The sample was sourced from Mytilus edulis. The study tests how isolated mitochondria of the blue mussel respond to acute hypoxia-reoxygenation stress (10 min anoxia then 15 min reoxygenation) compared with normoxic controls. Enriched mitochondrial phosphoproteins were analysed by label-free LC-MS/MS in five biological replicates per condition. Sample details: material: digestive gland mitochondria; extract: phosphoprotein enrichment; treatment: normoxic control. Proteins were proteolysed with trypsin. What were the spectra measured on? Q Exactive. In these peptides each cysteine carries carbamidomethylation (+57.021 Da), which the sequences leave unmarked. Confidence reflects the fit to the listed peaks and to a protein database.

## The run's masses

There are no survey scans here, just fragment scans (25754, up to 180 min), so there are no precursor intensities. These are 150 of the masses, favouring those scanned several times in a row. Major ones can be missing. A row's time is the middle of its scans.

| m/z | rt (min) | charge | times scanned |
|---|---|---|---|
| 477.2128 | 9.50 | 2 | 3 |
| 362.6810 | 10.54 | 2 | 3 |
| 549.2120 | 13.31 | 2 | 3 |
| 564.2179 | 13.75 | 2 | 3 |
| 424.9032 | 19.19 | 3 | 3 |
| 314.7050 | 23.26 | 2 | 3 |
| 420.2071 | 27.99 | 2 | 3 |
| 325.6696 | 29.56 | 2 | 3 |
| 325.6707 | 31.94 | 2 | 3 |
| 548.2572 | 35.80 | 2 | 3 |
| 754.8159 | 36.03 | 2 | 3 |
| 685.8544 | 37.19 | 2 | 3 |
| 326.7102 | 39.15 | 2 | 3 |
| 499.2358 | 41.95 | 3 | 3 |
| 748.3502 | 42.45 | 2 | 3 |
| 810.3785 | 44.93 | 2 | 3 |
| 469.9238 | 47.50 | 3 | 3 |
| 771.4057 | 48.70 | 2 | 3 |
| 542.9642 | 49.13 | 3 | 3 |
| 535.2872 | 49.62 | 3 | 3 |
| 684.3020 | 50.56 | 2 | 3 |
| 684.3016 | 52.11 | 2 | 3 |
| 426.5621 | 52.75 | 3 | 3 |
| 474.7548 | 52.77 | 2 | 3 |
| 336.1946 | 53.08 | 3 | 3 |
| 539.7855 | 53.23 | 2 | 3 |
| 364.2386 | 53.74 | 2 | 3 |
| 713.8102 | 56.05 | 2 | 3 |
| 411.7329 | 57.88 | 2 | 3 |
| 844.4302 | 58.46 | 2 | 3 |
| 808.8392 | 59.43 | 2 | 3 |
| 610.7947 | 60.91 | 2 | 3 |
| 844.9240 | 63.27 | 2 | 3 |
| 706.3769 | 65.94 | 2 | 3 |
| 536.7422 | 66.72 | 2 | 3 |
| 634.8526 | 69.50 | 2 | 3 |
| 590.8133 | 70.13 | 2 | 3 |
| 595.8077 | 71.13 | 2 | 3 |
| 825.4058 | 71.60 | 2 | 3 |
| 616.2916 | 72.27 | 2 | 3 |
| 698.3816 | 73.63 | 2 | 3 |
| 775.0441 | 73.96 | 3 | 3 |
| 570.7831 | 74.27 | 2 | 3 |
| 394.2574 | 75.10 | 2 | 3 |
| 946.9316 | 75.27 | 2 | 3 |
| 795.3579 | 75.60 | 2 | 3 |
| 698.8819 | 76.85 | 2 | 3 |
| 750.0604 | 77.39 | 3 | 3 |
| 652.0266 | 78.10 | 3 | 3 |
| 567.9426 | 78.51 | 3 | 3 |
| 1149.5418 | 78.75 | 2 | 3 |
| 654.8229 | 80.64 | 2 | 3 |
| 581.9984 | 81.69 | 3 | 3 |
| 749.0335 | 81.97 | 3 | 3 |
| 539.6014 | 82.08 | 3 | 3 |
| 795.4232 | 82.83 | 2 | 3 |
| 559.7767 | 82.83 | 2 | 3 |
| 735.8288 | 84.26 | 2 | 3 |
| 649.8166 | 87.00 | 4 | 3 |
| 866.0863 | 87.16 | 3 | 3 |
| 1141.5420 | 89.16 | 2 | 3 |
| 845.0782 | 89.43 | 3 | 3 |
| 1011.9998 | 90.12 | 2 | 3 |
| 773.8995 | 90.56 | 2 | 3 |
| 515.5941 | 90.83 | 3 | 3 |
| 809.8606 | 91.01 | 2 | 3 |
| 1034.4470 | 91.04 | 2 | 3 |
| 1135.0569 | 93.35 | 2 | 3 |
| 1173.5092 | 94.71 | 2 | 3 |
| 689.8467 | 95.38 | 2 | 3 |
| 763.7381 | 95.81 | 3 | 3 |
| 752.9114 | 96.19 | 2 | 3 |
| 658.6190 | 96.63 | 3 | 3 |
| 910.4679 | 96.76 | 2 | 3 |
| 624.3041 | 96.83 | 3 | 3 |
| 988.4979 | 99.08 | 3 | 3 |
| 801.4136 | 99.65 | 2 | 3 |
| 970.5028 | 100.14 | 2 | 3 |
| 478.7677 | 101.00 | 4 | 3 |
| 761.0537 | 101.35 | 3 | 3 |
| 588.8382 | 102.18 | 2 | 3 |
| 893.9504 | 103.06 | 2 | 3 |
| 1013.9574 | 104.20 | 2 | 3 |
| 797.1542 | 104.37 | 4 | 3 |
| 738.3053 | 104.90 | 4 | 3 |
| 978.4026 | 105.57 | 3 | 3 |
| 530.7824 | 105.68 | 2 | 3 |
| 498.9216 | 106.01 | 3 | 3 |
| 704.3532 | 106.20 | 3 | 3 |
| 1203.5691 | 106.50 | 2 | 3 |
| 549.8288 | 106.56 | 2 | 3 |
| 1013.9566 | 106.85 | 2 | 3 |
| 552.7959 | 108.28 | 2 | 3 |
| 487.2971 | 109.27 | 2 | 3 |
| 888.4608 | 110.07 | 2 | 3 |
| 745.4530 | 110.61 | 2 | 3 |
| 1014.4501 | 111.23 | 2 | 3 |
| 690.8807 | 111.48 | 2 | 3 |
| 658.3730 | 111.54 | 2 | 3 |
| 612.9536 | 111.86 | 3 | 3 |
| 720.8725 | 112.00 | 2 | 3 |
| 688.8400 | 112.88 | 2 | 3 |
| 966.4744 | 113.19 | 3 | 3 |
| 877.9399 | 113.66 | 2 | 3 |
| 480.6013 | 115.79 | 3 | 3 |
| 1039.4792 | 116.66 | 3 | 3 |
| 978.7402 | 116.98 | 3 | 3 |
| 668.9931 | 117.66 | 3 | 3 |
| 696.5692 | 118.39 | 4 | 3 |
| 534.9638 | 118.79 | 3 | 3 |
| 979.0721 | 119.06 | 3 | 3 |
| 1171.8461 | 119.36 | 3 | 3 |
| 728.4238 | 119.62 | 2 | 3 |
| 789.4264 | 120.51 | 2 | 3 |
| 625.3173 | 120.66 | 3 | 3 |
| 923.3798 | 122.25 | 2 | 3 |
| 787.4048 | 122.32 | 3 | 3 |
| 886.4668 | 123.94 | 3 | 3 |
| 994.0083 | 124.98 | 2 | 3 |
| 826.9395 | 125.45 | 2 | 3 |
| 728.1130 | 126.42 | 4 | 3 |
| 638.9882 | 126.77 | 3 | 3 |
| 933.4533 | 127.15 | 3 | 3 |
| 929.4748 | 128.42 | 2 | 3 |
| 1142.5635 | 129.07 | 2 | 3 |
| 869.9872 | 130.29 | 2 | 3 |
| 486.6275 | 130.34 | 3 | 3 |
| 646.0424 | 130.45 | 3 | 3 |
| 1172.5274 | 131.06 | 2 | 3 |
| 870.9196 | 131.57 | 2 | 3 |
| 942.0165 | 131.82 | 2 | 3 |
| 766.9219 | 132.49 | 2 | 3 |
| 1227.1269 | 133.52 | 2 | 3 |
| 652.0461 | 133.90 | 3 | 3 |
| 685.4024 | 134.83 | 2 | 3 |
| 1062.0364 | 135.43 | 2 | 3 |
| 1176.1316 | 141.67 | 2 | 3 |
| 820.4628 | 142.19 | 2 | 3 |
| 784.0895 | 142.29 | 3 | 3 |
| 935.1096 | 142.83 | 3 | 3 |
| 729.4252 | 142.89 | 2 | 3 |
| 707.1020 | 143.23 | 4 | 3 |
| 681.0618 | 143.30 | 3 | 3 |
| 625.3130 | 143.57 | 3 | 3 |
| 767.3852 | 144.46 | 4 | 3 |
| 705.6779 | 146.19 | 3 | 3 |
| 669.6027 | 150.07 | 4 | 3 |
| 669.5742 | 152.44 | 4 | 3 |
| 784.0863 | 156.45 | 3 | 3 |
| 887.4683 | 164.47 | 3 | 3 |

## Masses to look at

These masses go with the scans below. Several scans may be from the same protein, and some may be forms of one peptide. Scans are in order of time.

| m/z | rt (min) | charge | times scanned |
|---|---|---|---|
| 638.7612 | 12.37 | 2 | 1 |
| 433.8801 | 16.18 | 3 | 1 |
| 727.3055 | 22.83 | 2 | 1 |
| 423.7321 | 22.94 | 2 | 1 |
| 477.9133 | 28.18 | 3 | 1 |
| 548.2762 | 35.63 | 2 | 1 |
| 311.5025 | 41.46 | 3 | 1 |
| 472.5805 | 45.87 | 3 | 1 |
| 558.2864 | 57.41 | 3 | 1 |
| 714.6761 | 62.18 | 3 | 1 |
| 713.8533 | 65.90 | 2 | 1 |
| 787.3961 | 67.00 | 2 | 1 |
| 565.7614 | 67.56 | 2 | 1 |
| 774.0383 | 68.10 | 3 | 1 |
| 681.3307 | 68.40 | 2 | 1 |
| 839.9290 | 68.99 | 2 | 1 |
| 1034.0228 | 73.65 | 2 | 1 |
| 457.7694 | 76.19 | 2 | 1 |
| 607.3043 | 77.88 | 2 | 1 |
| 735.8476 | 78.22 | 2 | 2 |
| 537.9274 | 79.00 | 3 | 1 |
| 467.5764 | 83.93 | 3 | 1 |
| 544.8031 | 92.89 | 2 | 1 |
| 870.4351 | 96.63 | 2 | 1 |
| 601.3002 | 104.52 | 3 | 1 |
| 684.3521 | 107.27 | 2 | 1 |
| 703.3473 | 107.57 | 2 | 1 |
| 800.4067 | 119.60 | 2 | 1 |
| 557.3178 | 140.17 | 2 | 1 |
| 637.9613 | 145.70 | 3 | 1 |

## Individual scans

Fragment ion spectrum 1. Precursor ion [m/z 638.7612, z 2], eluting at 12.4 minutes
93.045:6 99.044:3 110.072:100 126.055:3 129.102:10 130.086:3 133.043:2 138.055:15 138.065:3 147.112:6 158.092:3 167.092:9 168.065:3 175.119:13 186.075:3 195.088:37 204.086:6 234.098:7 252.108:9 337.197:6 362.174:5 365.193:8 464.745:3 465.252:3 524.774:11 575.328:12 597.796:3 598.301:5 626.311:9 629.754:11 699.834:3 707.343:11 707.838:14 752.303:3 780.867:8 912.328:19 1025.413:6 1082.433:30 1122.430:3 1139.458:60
Ranking: {"HGGICDCQSSR": 0.99}
Source protein: Mitochondrial-processing peptidase subunit alpha (MEDL_49388, A0A8S3U0A7)
Assignments:
  175.119 y1
  752.303 y6
  912.328 y7
  1025.413 y8
  1082.433 y9
  1139.458 y10
  195.088 b2
  252.108 b3
  365.193 b4
  158.092 y1-NH3
  1122.430 y10-NH3
  234.098 b3-H2O
  167.092 a2
  337.197 a4
  629.754 precursor-H2O^2+
  110.072 imm. H
  133.043 imm. C(cam)

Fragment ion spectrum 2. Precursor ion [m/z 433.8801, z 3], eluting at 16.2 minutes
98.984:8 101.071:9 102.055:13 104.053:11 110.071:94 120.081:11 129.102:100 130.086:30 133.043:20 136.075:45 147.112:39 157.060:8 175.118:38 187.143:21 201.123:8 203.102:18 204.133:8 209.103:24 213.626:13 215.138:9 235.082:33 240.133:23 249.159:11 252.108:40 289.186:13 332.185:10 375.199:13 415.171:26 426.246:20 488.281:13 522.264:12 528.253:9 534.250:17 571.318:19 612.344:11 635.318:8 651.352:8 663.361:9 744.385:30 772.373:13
Ranking: {"NHYLCSVHAAK": 0.50, "NHYICSVHAAK": 0.50}
These differ only by I and L, which have the same mass.
Source protein: DHRS1 (MEDL_67484, A0A8S3VG04)
Assignments for the leading candidate:
  147.112 y1
  289.186 y3
  426.246 y4
  213.626 y4^2+
  612.344 y6
  772.373 y7
  252.108 b2
  415.171 b3
  528.253 b4
  129.102 y1-H2O
  130.086 y1-NH3
  201.123 y2-NH3
  235.082 b2-NH3
  209.103 int. HA
  110.071 imm. H
  133.043 imm. C(cam)
  136.075 imm. Y

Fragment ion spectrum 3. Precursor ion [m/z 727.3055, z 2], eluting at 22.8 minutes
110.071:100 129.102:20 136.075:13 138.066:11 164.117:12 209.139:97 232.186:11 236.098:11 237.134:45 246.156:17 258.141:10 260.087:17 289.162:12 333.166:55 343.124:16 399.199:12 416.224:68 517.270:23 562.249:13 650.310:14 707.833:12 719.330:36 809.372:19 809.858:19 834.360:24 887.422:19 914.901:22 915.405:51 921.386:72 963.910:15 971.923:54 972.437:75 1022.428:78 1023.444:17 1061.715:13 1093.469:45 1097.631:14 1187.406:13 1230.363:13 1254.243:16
Ranking: {"SGDTATSDSDVENR": 0.99}
Source protein: DTNBP1 (MEDL_19126, A0A8S3R964)
Assignments:
  289.162 y2
  517.270 y4
  719.330 y6
  834.360 y7
  921.386 y8
  1022.428 y9
  1093.469 y10
  260.087 b3
  343.124 b4-H2O

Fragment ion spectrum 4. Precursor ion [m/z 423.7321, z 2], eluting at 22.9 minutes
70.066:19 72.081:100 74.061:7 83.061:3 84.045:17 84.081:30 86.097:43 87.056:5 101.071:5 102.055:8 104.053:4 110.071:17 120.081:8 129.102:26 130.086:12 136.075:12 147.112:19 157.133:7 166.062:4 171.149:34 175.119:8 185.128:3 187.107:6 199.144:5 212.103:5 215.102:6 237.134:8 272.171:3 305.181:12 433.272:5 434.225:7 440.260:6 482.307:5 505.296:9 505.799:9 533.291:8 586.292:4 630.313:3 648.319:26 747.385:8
Ranking: {"VVDVEGTK": 0.99}
Source protein: RAB26 (MEDL_39545, A0A8S3SYB7)
Assignments:
  147.112 y1
  305.181 y3
  434.225 y4
  533.291 y5
  648.319 y6
  747.385 y7
  199.144 b2
  129.102 y1-H2O
  130.086 y1-NH3
  630.313 y6-H2O
  171.149 a2
  187.107 int. VD-CO
  215.102 int. VD
  72.081 imm. V
  74.061 imm. T
  84.045 imm. E-H2O
  84.081 imm. K-NH3
  102.055 imm. E

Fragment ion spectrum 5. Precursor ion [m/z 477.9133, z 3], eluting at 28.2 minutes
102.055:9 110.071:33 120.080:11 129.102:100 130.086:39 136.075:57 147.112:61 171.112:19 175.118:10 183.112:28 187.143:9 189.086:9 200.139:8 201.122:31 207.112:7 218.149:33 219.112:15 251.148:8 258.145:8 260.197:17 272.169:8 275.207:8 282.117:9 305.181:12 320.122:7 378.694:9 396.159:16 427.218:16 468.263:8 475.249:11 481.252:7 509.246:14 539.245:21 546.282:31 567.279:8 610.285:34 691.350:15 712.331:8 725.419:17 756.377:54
Ranking: {"NSGHIVTIASM(+15.99)SAK": 0.99}
Source protein: Short-chain dehydrogenase/reductase 3 (MEDL_43176, A0A8S3TJ33)
Assignments:
  147.112 y1
  218.149 y2
  305.181 y3
  539.245 y5
  610.285 y6
  396.159 b4
  509.246 b5
  129.102 y1-H2O
  130.086 y1-NH3
  200.139 y2-H2O
  201.122 y2-NH3
  475.249 y5-CH4SO
  546.282 y6-CH4SO
  691.350 b7-H2O
  481.252 a5
  282.117 int. SGH
  110.071 imm. H

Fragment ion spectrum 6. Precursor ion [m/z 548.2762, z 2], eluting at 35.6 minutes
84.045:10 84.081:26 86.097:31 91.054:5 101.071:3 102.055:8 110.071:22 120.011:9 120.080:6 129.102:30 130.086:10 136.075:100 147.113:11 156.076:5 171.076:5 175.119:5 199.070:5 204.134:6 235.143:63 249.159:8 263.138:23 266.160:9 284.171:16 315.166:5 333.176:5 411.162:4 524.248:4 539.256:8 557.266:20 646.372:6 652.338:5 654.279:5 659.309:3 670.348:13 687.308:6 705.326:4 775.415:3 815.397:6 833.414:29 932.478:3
Ranking: {"YVYLGTDHK": 0.99}
Source protein: Sema domain-containing protein (MEDL_48311, A0A8S3TZ98)
Assignments:
  147.113 y1
  284.171 y2
  557.266 y5
  670.348 y6
  833.414 y7
  932.478 y8
  263.138 b2
  129.102 y1-H2O
  130.086 y1-NH3
  266.160 y2-H2O
  539.256 y5-H2O
  652.338 y6-H2O
  815.397 y7-H2O
  235.143 a2
  411.162 int. GTDH
  84.081 imm. K-NH3
  86.097 imm. L/I
  110.071 imm. H
  136.075 imm. Y

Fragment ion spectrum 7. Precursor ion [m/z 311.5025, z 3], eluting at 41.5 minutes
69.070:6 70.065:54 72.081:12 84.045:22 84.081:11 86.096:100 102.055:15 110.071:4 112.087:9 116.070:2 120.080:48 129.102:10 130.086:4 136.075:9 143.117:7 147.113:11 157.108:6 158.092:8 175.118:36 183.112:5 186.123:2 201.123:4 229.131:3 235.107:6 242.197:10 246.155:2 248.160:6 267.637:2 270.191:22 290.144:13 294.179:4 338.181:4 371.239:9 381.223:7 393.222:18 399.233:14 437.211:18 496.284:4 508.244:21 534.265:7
Ranking: {"RLEPFDR": 0.99}
Source protein: Phosphoinositide phospholipase C (MEDL_26753, A0A8S3RT83)
Assignments:
  175.118 y1
  290.144 y2
  437.211 y3
  534.265 y4
  267.637 y4^2+
  270.191 b2
  399.233 b3
  496.284 b4
  157.108 y1-H2O
  158.092 y1-NH3
  381.223 b3-H2O
  242.197 a2
  371.239 a3
  70.065 imm. P
  84.045 imm. E-H2O
  86.096 imm. L/I
  102.055 imm. E
  112.087 imm. R-NH3
  120.080 imm. F

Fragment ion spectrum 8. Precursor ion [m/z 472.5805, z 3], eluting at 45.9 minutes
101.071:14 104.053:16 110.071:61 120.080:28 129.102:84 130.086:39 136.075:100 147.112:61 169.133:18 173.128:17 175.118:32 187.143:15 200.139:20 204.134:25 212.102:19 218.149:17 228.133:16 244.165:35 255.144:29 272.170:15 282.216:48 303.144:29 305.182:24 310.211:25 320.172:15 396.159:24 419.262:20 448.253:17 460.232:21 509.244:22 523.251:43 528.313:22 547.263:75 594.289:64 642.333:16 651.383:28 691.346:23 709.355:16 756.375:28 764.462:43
Compared with scan 5, the neutral mass is about 16.00 Da lighter. Shared peaks include scan 5's b4, b5, y1, y2 and y3. Moved by the same mass: that scan's y5 to 523.251, y6 to 594.289.
Ranking: {"NSGHIVTIASMSAK": 0.99}
Source protein: Short-chain dehydrogenase/reductase 3 (MEDL_43176, A0A8S3TJ33)
Assignments:
  147.112 y1
  218.149 y2
  305.182 y3
  523.251 y5
  594.289 y6
  396.159 b4
  509.244 b5
  709.355 b7
  129.102 y1-H2O
  130.086 y1-NH3
  200.139 y2-H2O
  642.333 y13-H2O^2+
  691.346 b7-H2O
  104.053 imm. M
  110.071 imm. H

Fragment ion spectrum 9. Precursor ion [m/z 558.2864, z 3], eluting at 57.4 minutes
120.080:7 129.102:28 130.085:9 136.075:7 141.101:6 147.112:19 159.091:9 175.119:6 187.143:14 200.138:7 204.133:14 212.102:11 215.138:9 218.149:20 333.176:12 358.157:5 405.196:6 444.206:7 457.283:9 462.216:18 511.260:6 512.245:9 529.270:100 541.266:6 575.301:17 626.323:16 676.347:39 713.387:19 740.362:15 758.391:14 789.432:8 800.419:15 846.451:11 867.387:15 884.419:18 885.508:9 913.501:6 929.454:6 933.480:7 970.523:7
Ranking: no peptide assigned

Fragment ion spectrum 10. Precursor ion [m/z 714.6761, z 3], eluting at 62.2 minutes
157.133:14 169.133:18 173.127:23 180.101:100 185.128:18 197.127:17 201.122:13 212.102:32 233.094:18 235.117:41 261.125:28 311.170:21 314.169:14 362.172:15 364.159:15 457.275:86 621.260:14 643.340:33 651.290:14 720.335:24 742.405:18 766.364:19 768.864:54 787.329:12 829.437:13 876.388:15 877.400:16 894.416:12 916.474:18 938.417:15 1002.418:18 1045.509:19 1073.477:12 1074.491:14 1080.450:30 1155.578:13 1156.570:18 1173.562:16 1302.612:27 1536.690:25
Ranking: {"LM(+15.99)TMIPHEQESSVGEPNVK": 0.98}
Source protein: EHD1 (MEDL_62611, A0A8S3UZJ1)
Assignments:
  457.275 y4
  643.340 y6
  742.405 y7
  829.437 y8
  916.474 y9
  1045.509 y10
  1173.562 y11
  1302.612 y12
  720.335 y13^2+
  768.864 y14^2+
  261.125 b2
  362.172 b3
  197.127 b2-CH4SO
  212.102 int. PN
  233.094 int. TM
  235.117 int. PH
  311.170 int. PNV
  364.159 int. PHE
  621.260 int. PHEQE

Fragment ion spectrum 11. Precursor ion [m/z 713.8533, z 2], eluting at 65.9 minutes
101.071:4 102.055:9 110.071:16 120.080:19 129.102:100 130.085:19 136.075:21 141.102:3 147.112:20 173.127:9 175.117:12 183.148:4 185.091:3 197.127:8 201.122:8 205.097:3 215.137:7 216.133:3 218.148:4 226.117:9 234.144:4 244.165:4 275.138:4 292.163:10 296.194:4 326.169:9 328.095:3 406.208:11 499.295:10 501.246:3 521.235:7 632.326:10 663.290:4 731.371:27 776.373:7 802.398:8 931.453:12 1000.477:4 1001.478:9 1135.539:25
Ranking: {"YKGFEAPIDCVK": 0.99}
Source protein: Peroxisomal bifunctional enzyme (MEDL_8554, A0A8S3QAR5)
Assignments:
  147.112 y1
  406.208 y3
  521.235 y4
  731.371 y6
  802.398 y7
  931.453 y8
  1135.539 y10
  632.326 y11^2+
  292.163 b2
  129.102 y1-H2O
  130.085 y1-NH3
  275.138 b2-NH3
  205.097 int. GF
  326.169 int. PID
  102.055 imm. E
  120.080 imm. F
  136.075 imm. Y

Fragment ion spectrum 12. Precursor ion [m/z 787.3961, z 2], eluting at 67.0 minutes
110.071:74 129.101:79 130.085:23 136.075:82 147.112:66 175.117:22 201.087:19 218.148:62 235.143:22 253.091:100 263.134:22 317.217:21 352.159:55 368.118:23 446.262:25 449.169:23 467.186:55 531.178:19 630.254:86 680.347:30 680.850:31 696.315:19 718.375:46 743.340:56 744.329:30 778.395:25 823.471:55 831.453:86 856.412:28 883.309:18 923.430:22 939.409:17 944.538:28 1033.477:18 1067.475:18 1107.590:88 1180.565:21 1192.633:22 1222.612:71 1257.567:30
Ranking: {"VDHDYILNSAEVAK": 0.99}
Source protein: Protein HTATIP2 (MEDL_58837, A0A8S3UWW6)
Assignments:
  147.112 y1
  218.148 y2
  317.217 y3
  446.262 y4
  718.375 y7
  831.453 y8
  944.538 y9
  1107.590 y10
  1222.612 y11
  680.347 y12^2+
  352.159 b3
  467.186 b4
  630.254 b5
  743.340 b6
  856.412 b7
  1257.567 b11
  129.101 y1-H2O
  130.085 y1-NH3
  778.395 precursor-H2O^2+
  201.087 int. AE
  253.091 int. DH
  368.118 int. DHD
  531.178 int. DHDY
  110.071 imm. H
  136.075 imm. Y
  680.850 y12^2+ iso1

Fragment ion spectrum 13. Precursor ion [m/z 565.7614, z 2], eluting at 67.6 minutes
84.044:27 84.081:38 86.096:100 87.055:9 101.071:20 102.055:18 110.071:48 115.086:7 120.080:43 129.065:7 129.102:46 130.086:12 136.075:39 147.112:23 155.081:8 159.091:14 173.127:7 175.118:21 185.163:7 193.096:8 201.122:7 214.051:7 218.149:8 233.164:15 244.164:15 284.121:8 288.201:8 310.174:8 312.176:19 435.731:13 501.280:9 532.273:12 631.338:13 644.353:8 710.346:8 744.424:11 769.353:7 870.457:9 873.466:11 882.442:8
Ranking: {"TM(+15.99)LDLACYK": 0.99}
Source protein: ANKRD28 (MEDL_63592, A0A8S3V2N4)
Assignments:
  147.112 y1
  310.174 y2
  769.353 y6
  882.442 y7
  129.102 y1-H2O
  130.086 y1-NH3
  84.081 imm. K-NH3
  86.096 imm. L/I
  136.075 imm. Y

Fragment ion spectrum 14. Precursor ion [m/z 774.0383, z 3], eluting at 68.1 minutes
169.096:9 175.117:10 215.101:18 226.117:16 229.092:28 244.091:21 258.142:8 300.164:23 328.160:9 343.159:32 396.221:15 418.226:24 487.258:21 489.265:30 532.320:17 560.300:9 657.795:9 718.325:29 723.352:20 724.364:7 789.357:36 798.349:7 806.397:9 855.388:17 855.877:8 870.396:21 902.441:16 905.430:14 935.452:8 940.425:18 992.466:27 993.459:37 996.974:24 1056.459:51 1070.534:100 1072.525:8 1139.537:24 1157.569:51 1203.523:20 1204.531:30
Ranking: {"GGNVLAVDENGHSPALACAPTNR": 0.99}
Source protein: ANKRD28 (MEDL_63592, A0A8S3V2N4)
Assignments:
  175.117 y1
  487.258 y4
  718.325 y6
  789.357 y7
  902.441 y8
  1070.534 y10
  1157.569 y11
  855.388 y16^2+
  940.425 y18^2+
  996.974 y19^2+
  229.092 b3
  328.160 b4
  1139.537 y11-H2O
  300.164 a4
  169.096 int. PA
  215.101 int. VD
  244.091 int. EN

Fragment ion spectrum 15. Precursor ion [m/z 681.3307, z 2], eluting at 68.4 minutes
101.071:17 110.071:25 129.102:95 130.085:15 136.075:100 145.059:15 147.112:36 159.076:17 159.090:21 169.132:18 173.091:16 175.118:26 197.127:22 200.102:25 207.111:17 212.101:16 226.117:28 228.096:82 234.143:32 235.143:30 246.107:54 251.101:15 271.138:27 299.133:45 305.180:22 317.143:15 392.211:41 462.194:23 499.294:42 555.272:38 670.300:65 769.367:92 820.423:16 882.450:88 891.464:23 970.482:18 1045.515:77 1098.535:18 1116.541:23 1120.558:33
Ranking: {"SGTAYLVDYSASK": 0.99}
Source protein: Short-chain dehydrogenase/reductase 3 (MEDL_43176, A0A8S3TJ33)
Assignments:
  147.112 y1
  234.143 y2
  305.180 y3
  392.211 y4
  555.272 y5
  670.300 y6
  769.367 y7
  882.450 y8
  1045.515 y9
  1116.541 y10
  145.059 b2
  246.107 b3
  317.143 b4
  129.102 y1-H2O
  130.085 y1-NH3
  1098.535 y10-H2O
  228.096 b3-H2O
  299.133 b4-H2O
  462.194 b5-H2O
  159.076 int. GT
  173.091 int. TA
  251.101 int. YS
  136.075 imm. Y

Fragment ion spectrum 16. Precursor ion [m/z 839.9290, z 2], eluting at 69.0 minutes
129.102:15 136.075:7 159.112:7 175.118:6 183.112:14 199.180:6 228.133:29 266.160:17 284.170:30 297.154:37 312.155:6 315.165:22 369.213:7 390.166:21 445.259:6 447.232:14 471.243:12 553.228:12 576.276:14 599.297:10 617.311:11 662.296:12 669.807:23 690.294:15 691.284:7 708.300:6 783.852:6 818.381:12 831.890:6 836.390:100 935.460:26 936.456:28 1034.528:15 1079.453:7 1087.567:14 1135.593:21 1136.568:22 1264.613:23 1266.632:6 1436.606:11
Ranking: none found

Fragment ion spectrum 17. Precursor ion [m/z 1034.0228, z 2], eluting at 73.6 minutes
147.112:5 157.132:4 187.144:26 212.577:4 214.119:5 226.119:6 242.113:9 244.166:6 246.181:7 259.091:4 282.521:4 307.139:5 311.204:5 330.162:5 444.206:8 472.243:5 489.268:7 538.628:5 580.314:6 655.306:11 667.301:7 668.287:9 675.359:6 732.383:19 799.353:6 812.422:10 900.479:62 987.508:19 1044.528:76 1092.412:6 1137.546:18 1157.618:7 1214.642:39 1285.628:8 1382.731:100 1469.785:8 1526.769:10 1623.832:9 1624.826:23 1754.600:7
Ranking: {"TLDNPGSPAGIGSPAGSVQDVK": 0.99}
Source protein: ANKRD28 (MEDL_63592, A0A8S3V2N4)
Assignments:
  147.112 y1
  246.181 y2
  489.268 y4
  675.359 y6
  732.383 y7
  900.479 y9
  987.508 y10
  1044.528 y11
  1157.618 y12
  1214.642 y13
  1382.731 y15
  1469.785 y16
  1526.769 y17
  1623.832 y18
  812.422 y18^2+
  330.162 b3
  444.206 b4
  472.243 y4-NH3
  667.301 b7-H2O
  668.287 b7-NH3
  187.144 a2
  226.119 int. PAG
  242.113 int. PGS

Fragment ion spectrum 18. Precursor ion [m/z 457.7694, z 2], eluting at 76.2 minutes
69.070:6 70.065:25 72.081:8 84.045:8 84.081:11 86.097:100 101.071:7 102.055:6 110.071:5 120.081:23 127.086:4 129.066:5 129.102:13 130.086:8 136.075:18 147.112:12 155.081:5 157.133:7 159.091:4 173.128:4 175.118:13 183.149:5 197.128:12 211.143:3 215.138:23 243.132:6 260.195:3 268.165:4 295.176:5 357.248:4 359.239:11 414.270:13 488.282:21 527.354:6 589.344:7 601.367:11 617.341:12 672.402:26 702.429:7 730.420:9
Ranking: {"EIALELAR": 0.99}
Source protein: Short-chain dehydrogenase/reductase 3 (MEDL_43176, A0A8S3TJ33)
Assignments:
  175.118 y1
  359.239 y3
  488.282 y4
  601.367 y5
  672.402 y6
  243.132 b2
  102.055 a1
  215.138 a2
  84.045 imm. E-H2O
  86.097 imm. L/I
Further peaks fit a co-eluting peptide: YTRPVIILGPLK, charge 3, m/z 457.29; its peaks: y1 147.112, y2 260.195, y3 357.248, y4 414.270, y5 527.354, b5 617.341, b6 730.420

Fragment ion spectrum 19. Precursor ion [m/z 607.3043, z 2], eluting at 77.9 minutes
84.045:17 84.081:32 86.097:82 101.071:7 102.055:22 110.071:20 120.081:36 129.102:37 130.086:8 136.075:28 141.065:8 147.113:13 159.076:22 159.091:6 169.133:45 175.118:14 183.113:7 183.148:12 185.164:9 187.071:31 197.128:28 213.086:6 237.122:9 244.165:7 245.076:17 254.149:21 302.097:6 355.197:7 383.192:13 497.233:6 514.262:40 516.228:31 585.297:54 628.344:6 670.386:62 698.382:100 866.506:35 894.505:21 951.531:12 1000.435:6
Ranking: {"RLEDAIPVGED": 0.99}
Source protein: Trafficking protein particle complex subunit (MEDL_59169, A0A8S3V102)
Assignments:
  516.228 y5
  514.262 b4
  585.297 b5
  698.382 b6
  894.505 b8
  951.531 b9
  245.076 y2-H2O
  302.097 y3-H2O
  497.233 b4-NH3
  670.386 a6
  866.506 a8
  254.149 int. PVG
  383.192 int. PVGE
  84.045 imm. E-H2O
  86.097 imm. L/I
  102.055 imm. E

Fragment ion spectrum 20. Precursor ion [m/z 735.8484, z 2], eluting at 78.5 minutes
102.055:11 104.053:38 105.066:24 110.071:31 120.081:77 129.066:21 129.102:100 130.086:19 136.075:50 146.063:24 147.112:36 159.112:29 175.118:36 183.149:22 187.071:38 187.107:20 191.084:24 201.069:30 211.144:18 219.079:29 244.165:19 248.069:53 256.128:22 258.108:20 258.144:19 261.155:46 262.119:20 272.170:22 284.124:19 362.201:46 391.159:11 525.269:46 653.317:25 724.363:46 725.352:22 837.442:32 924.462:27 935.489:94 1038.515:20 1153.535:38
Ranking: {"MSVDNSLAQYTGGK": 0.99}
Source protein: Mitochondrial-processing peptidase subunit alpha (MEDL_49388, A0A8S3U0A7)
Assignments:
  147.112 y1
  261.155 y3
  362.201 y4
  525.269 y5
  653.317 y6
  724.363 y7
  837.442 y8
  924.462 y9
  1038.515 y10
  1153.535 y11
  219.079 b2
  129.102 y1-H2O
  130.086 y1-NH3
  187.107 y2-NH3
  201.069 b2-H2O
  191.084 a2
  104.053 imm. M
  136.075 imm. Y

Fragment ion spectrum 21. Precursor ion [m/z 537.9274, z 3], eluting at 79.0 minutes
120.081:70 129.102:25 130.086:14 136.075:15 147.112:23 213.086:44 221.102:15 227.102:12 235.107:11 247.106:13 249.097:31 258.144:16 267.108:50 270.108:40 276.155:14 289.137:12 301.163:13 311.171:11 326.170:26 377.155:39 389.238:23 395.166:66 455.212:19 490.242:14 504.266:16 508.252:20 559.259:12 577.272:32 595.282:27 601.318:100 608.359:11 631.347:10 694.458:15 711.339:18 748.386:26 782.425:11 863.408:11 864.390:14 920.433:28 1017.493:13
Ranking: {"EHQISPGDFPDIEK": 0.99}
Source protein: EHD1 (MEDL_62611, A0A8S3UZJ1)
Assignments:
  147.112 y1
  276.155 y2
  389.238 y3
  504.266 y4
  601.318 y5
  301.163 y5^2+
  748.386 y6
  863.408 y7
  920.433 y8
  1017.493 y9
  267.108 b2
  395.166 b3
  508.252 b4
  595.282 b5
  864.390 b8
  129.102 y1-H2O
  130.086 y1-NH3
  258.144 y2-H2O
  249.097 b2-H2O
  377.155 b3-H2O
  490.242 b4-H2O
  577.272 b5-H2O
  289.137 b5-H2O^2+
  213.086 int. PD
  270.108 int. PGD
  326.170 int. PDI
  455.212 int. PDIE
  120.081 imm. F

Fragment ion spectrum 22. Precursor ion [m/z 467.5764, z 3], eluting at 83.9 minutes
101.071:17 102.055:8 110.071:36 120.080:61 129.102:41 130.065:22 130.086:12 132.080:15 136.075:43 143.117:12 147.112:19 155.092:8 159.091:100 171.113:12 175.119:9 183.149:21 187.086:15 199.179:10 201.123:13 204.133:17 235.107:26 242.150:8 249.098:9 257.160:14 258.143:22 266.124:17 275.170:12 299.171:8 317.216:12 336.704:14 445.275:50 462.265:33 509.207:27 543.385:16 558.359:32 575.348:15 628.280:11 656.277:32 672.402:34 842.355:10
Ranking: {"HQGADFWIGLQK with an M+1 precursor": 0.99}
Source protein: MRC (MEDL_24574, A0A8S3S0G8)
Assignments:
  147.112 y1
  275.170 y2
  445.275 y4
  558.359 y5
  266.124 b2
  509.207 b5
  656.277 b6
  842.355 b7
  129.102 y1-H2O
  130.086 y1-NH3
  257.160 y2-H2O
  258.143 y2-NH3
  249.098 b2-NH3
  628.280 a6
  143.117 int. IG-CO
  171.113 int. IG
  242.150 int. LQ
  299.171 int. GLQ
  101.071 imm. Q
  110.071 imm. H
  120.080 imm. F
  159.091 imm. W

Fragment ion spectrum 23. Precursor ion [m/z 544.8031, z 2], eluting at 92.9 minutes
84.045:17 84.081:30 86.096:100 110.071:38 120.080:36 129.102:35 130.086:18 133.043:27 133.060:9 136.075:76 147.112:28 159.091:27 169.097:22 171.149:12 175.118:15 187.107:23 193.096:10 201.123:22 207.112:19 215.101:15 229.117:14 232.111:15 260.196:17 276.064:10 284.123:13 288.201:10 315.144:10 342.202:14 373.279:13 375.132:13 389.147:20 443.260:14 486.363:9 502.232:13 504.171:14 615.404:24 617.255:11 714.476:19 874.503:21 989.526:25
Ranking: {"VDCVELLLK": 0.99}
Source protein: ANKRD28 (MEDL_63592, A0A8S3V2N4)
Assignments:
  147.112 y1
  260.196 y2
  373.279 y3
  486.363 y4
  615.404 y5
  714.476 y6
  874.503 y7
  989.526 y8
  215.101 b2
  375.132 b3
  129.102 y1-H2O
  130.086 y1-NH3
  187.107 a2
  342.202 int. VEL
  389.147 int. CVE
  502.232 int. CVEL
  504.171 int. DCVE
  84.045 imm. E-H2O
  84.081 imm. K-NH3
  86.096 imm. L/I
  133.043 imm. C(cam)

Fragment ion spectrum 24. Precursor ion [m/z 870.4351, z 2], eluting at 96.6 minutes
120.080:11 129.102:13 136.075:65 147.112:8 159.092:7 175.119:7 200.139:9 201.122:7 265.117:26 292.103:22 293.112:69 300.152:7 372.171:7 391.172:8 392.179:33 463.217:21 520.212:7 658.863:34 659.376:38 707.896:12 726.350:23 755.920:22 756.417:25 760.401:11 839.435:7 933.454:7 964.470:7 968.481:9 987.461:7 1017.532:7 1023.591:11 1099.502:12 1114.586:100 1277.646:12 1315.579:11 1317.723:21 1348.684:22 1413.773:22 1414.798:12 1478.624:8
Ranking: {"YEVAYPSGISHFLEK": 0.99}
Source protein: Mitochondrial-processing peptidase subunit alpha (MEDL_49388, A0A8S3U0A7)
Assignments:
  147.112 y1
  760.401 y6
  1017.532 y9
  1114.586 y10
  1277.646 y11
  1348.684 y12
  293.112 b2
  392.179 b3
  463.217 b4
  129.102 y1-H2O
  265.117 a2
  201.122 int. IS
  300.152 int. EVA
  120.080 imm. F
  136.075 imm. Y

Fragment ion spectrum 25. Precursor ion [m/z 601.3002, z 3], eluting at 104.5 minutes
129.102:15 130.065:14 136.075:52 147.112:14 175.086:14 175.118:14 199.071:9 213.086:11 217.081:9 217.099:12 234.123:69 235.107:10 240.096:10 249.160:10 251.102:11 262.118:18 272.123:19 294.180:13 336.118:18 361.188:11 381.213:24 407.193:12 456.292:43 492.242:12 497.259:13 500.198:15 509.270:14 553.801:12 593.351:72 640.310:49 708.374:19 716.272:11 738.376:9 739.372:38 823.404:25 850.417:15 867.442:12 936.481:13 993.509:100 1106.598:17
Ranking: {"NFVGDYIGLDDHPALR": 0.99}
Source protein: MYO1 (MEDL_23864, A0A8S3RKM6)
Assignments:
  175.118 y1
  456.292 y4
  593.351 y5
  708.374 y6
  823.404 y7
  936.481 y8
  993.509 y9
  497.259 y9^2+
  1106.598 y10
  553.801 y10^2+
  262.118 b2
  361.188 b3
  234.123 a2
  272.123 int. VGD
  336.118 int. GDY
  136.075 imm. Y
Further peaks fit a co-eluting peptide: ETADTDTAEQVMQSFK, charge 3, m/z 600.94; its peaks: y1 147.112, y2 294.180, y3 381.213, y4 509.270, y5 640.310, y7 867.442

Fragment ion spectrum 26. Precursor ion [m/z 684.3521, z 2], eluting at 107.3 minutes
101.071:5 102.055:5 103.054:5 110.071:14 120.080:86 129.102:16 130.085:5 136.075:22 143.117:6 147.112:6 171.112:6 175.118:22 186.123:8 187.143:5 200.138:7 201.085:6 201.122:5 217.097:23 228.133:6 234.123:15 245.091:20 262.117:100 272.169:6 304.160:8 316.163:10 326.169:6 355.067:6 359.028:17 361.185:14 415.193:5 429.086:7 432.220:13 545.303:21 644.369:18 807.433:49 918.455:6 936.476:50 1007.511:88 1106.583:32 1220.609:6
Ranking: {"FNVAEYVLQER": 0.99}
Source protein: RAB26 (MEDL_39545, A0A8S3SYB7)
Assignments:
  175.118 y1
  304.160 y2
  545.303 y4
  644.369 y5
  807.433 y6
  1007.511 y8
  1106.583 y9
  1220.609 y10
  262.117 b2
  361.185 b3
  432.220 b4
  936.476 b8
  245.091 b2-NH3
  415.193 b4-NH3
  234.123 a2
  143.117 int. VA-CO
  171.112 int. VA
  201.085 int. AE
  101.071 imm. Q
  102.055 imm. E
  120.080 imm. F
  136.075 imm. Y

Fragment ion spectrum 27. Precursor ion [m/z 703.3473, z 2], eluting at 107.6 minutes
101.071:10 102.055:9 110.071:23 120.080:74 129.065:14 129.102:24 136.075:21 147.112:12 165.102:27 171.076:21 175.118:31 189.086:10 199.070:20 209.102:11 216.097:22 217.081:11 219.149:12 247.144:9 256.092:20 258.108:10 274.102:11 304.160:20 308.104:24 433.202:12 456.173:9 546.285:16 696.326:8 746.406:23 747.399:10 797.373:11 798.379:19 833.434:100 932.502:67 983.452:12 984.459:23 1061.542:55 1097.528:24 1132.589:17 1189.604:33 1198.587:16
Ranking: {"SEGISWSVQLGDK": 0.60}
Source protein: Uncharacterized protein (MEDL_7637, A0A8S3QAM2), if the peptide is right
Assignments:
  147.112 y1
  746.406 y7
  932.502 y8
  1132.589 y10
  1189.604 y11
  217.081 b2
  274.102 b3
  129.102 y1-H2O
  199.070 b2-H2O
  256.092 b3-H2O
  189.086 a2
  101.071 imm. Q
  102.055 imm. E

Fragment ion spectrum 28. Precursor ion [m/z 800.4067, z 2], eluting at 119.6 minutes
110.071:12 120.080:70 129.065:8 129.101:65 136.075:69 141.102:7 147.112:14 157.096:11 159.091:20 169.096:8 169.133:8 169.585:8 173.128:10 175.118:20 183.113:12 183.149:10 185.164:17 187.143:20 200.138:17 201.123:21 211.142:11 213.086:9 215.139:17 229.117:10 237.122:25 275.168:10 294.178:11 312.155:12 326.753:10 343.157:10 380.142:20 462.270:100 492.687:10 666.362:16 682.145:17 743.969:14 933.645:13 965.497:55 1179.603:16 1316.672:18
Ranking: {"GVTYDVGLEGFPAFK": 0.99}
Source protein: COL18A (MEDL_2178, A0A8S3PV14)
Assignments:
  147.112 y1
  294.178 y2
  462.270 y4
  666.362 y6
  965.497 y9
  1179.603 y11
  157.096 b2
  129.101 a2
  141.102 int. PA-CO
  169.096 int. PA
  173.128 int. VT-CO
  183.113 int. VT-H2O
  201.123 int. VT
  380.142 int. TYD
  120.080 imm. F
  136.075 imm. Y

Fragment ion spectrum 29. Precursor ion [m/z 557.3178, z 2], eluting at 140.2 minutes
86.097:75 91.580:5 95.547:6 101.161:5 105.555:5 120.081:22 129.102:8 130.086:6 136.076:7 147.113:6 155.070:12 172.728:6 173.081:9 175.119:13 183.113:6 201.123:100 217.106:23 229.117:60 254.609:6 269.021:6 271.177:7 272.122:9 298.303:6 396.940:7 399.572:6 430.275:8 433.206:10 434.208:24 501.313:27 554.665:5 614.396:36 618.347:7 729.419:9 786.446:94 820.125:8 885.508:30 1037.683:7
Ranking: {"DLVGDLAAAIR": 0.99}
Source protein: alpha-L-fucosidase (MEDL_12373, A0A8S3QPL8)
Assignments:
  175.119 y1
  430.275 y4
  501.313 y5
  614.396 y6
  729.419 y7
  786.446 y8
  885.508 y9
  229.117 b2
  271.177 y2-NH3
  201.123 a2
  272.122 int. VGD
  86.097 imm. L/I

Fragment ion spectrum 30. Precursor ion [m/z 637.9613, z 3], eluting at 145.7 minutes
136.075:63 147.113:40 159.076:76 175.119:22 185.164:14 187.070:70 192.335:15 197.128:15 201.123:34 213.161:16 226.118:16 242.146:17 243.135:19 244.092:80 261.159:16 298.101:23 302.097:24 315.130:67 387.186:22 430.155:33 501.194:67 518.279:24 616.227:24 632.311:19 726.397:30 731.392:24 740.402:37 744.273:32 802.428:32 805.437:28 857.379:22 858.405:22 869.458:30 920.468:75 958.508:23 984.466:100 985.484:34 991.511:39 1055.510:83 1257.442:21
Ranking: {"DADQADQIADEFM(+15.99)SLVK": 0.99}
Source protein: Peroxisomal bifunctional enzyme (MEDL_8554, A0A8S3QAR5)
Assignments:
  147.113 y1
  740.402 y6
  869.458 y7
  984.466 y8
  1055.510 y9
  187.070 b2
  302.097 b3
  430.155 b4
  501.194 b5
  616.227 b6
  744.273 b7
  857.379 b8
  920.468 y8-CH4SO
  991.511 y9-CH4SO
  159.076 a2
  185.164 int. LV-CO
  201.123 int. SL
  213.161 int. LV
  244.092 int. DQ
  315.130 int. ADQ

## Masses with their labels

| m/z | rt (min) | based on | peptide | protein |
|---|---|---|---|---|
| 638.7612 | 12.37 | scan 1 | HGGICDCQSSR | Mitochondrial-processing peptidase subunit alpha (A0A8S3U0A7) |
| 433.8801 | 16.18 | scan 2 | NHYLCSVHAAK (I or L uncertain) | DHRS1 (A0A8S3VG04) |
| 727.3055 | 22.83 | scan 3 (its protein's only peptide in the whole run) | SGDTATSDSDVENR | DTNBP1 (A0A8S3R964) (rests on one peptide) |
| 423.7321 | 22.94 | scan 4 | VVDVEGTK | RAB26 (A0A8S3SYB7) |
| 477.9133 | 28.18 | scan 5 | NSGHIVTIASM(+15.99)SAK | Short-chain dehydrogenase/reductase 3 (A0A8S3TJ33) |
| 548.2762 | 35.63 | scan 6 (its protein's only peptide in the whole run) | YVYLGTDHK | Sema domain-containing protein (A0A8S3TZ98) (rests on one peptide) |
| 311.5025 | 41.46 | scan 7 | RLEPFDR | Phosphoinositide phospholipase C (A0A8S3RT83) |
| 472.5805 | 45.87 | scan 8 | NSGHIVTIASMSAK | Short-chain dehydrogenase/reductase 3 (A0A8S3TJ33) |
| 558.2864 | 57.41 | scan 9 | unknown | - |
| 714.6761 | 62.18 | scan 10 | LM(+15.99)TMIPHEQESSVGEPNVK | EHD1 (A0A8S3UZJ1) |
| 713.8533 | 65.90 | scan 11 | YKGFEAPIDCVK | Peroxisomal bifunctional enzyme (A0A8S3QAR5) |
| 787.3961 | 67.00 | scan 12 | VDHDYILNSAEVAK | Protein HTATIP2 (A0A8S3UWW6) |
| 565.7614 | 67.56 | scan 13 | TM(+15.99)LDLACYK | ANKRD28 (A0A8S3V2N4) |
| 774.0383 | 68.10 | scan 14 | GGNVLAVDENGHSPALACAPTNR | ANKRD28 (A0A8S3V2N4) |
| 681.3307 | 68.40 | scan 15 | SGTAYLVDYSASK | Short-chain dehydrogenase/reductase 3 (A0A8S3TJ33) |
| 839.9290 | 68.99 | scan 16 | unknown | - |
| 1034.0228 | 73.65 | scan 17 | TLDNPGSPAGIGSPAGSVQDVK | ANKRD28 (A0A8S3V2N4) |
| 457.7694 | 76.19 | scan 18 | EIALELAR | Short-chain dehydrogenase/reductase 3 (A0A8S3TJ33) |
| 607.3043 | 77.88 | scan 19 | RLEDAIPVGED | Trafficking protein particle complex subunit (A0A8S3V102) |
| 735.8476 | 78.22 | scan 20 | MSVDNSLAQYTGGK | Mitochondrial-processing peptidase subunit alpha (A0A8S3U0A7) |
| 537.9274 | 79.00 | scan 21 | EHQISPGDFPDIEK | EHD1 (A0A8S3UZJ1) |
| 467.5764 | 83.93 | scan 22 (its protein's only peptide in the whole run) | HQGADFWIGLQK with an M+1 precursor | MRC (A0A8S3S0G8) (rests on one peptide) |
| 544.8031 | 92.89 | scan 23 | VDCVELLLK | ANKRD28 (A0A8S3V2N4) |
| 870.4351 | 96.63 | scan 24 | YEVAYPSGISHFLEK | Mitochondrial-processing peptidase subunit alpha (A0A8S3U0A7) |
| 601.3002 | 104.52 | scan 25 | NFVGDYIGLDDHPALR | MYO1 (A0A8S3RKM6) |
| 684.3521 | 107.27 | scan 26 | FNVAEYVLQER | RAB26 (A0A8S3SYB7) |
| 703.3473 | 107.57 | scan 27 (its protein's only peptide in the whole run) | SEGISWSVQLGDK (uncertain) | Uncharacterized protein (A0A8S3QAM2), if the peptide is right (rests on one peptide) |
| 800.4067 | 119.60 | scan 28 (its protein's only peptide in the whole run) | GVTYDVGLEGFPAFK | COL18A (A0A8S3PV14) (rests on one peptide) |
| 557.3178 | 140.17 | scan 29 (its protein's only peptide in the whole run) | DLVGDLAAAIR | alpha-L-fucosidase (A0A8S3QPL8) (rests on one peptide) |
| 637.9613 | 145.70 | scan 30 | DADQADQIADEFM(+15.99)SLVK | Peroxisomal bifunctional enzyme (A0A8S3QAR5) |

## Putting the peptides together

- Scans 1, 20 and 24: 3 peptides of Mitochondrial-processing peptidase subunit alpha (MEDL_49388, A0A8S3U0A7). These scans cover residues 98-112, 134-144 and 292-305 of its 533 residues.
- Scans 4 and 26: 2 peptides of RAB26 (MEDL_39545, A0A8S3SYB7). These scans cover residues 57-64 and 208-218 of its 226 residues.
- Scans 5, 8, 15 and 18: 3 peptides of Short-chain dehydrogenase/reductase 3 (MEDL_43176, A0A8S3TJ33). These scans cover residues 56-63 and 168-194 of its 297 residues.
- Scans 10 and 21: 2 peptides of EHD1 (MEDL_62611, A0A8S3UZJ1). These scans cover residues 306-319 and 354-372 of its 495 residues.
- Scans 11 and 30: 2 peptides of Peroxisomal bifunctional enzyme (MEDL_8554, A0A8S3QAR5). These scans cover residues 203-219 and 222-233 of its 717 residues.
- Scans 13, 14, 17 and 23: 4 peptides of ANKRD28 (MEDL_63592, A0A8S3V2N4). These scans cover residues 409-417, 564-572, 828-850 and 891-912 of its 926 residues.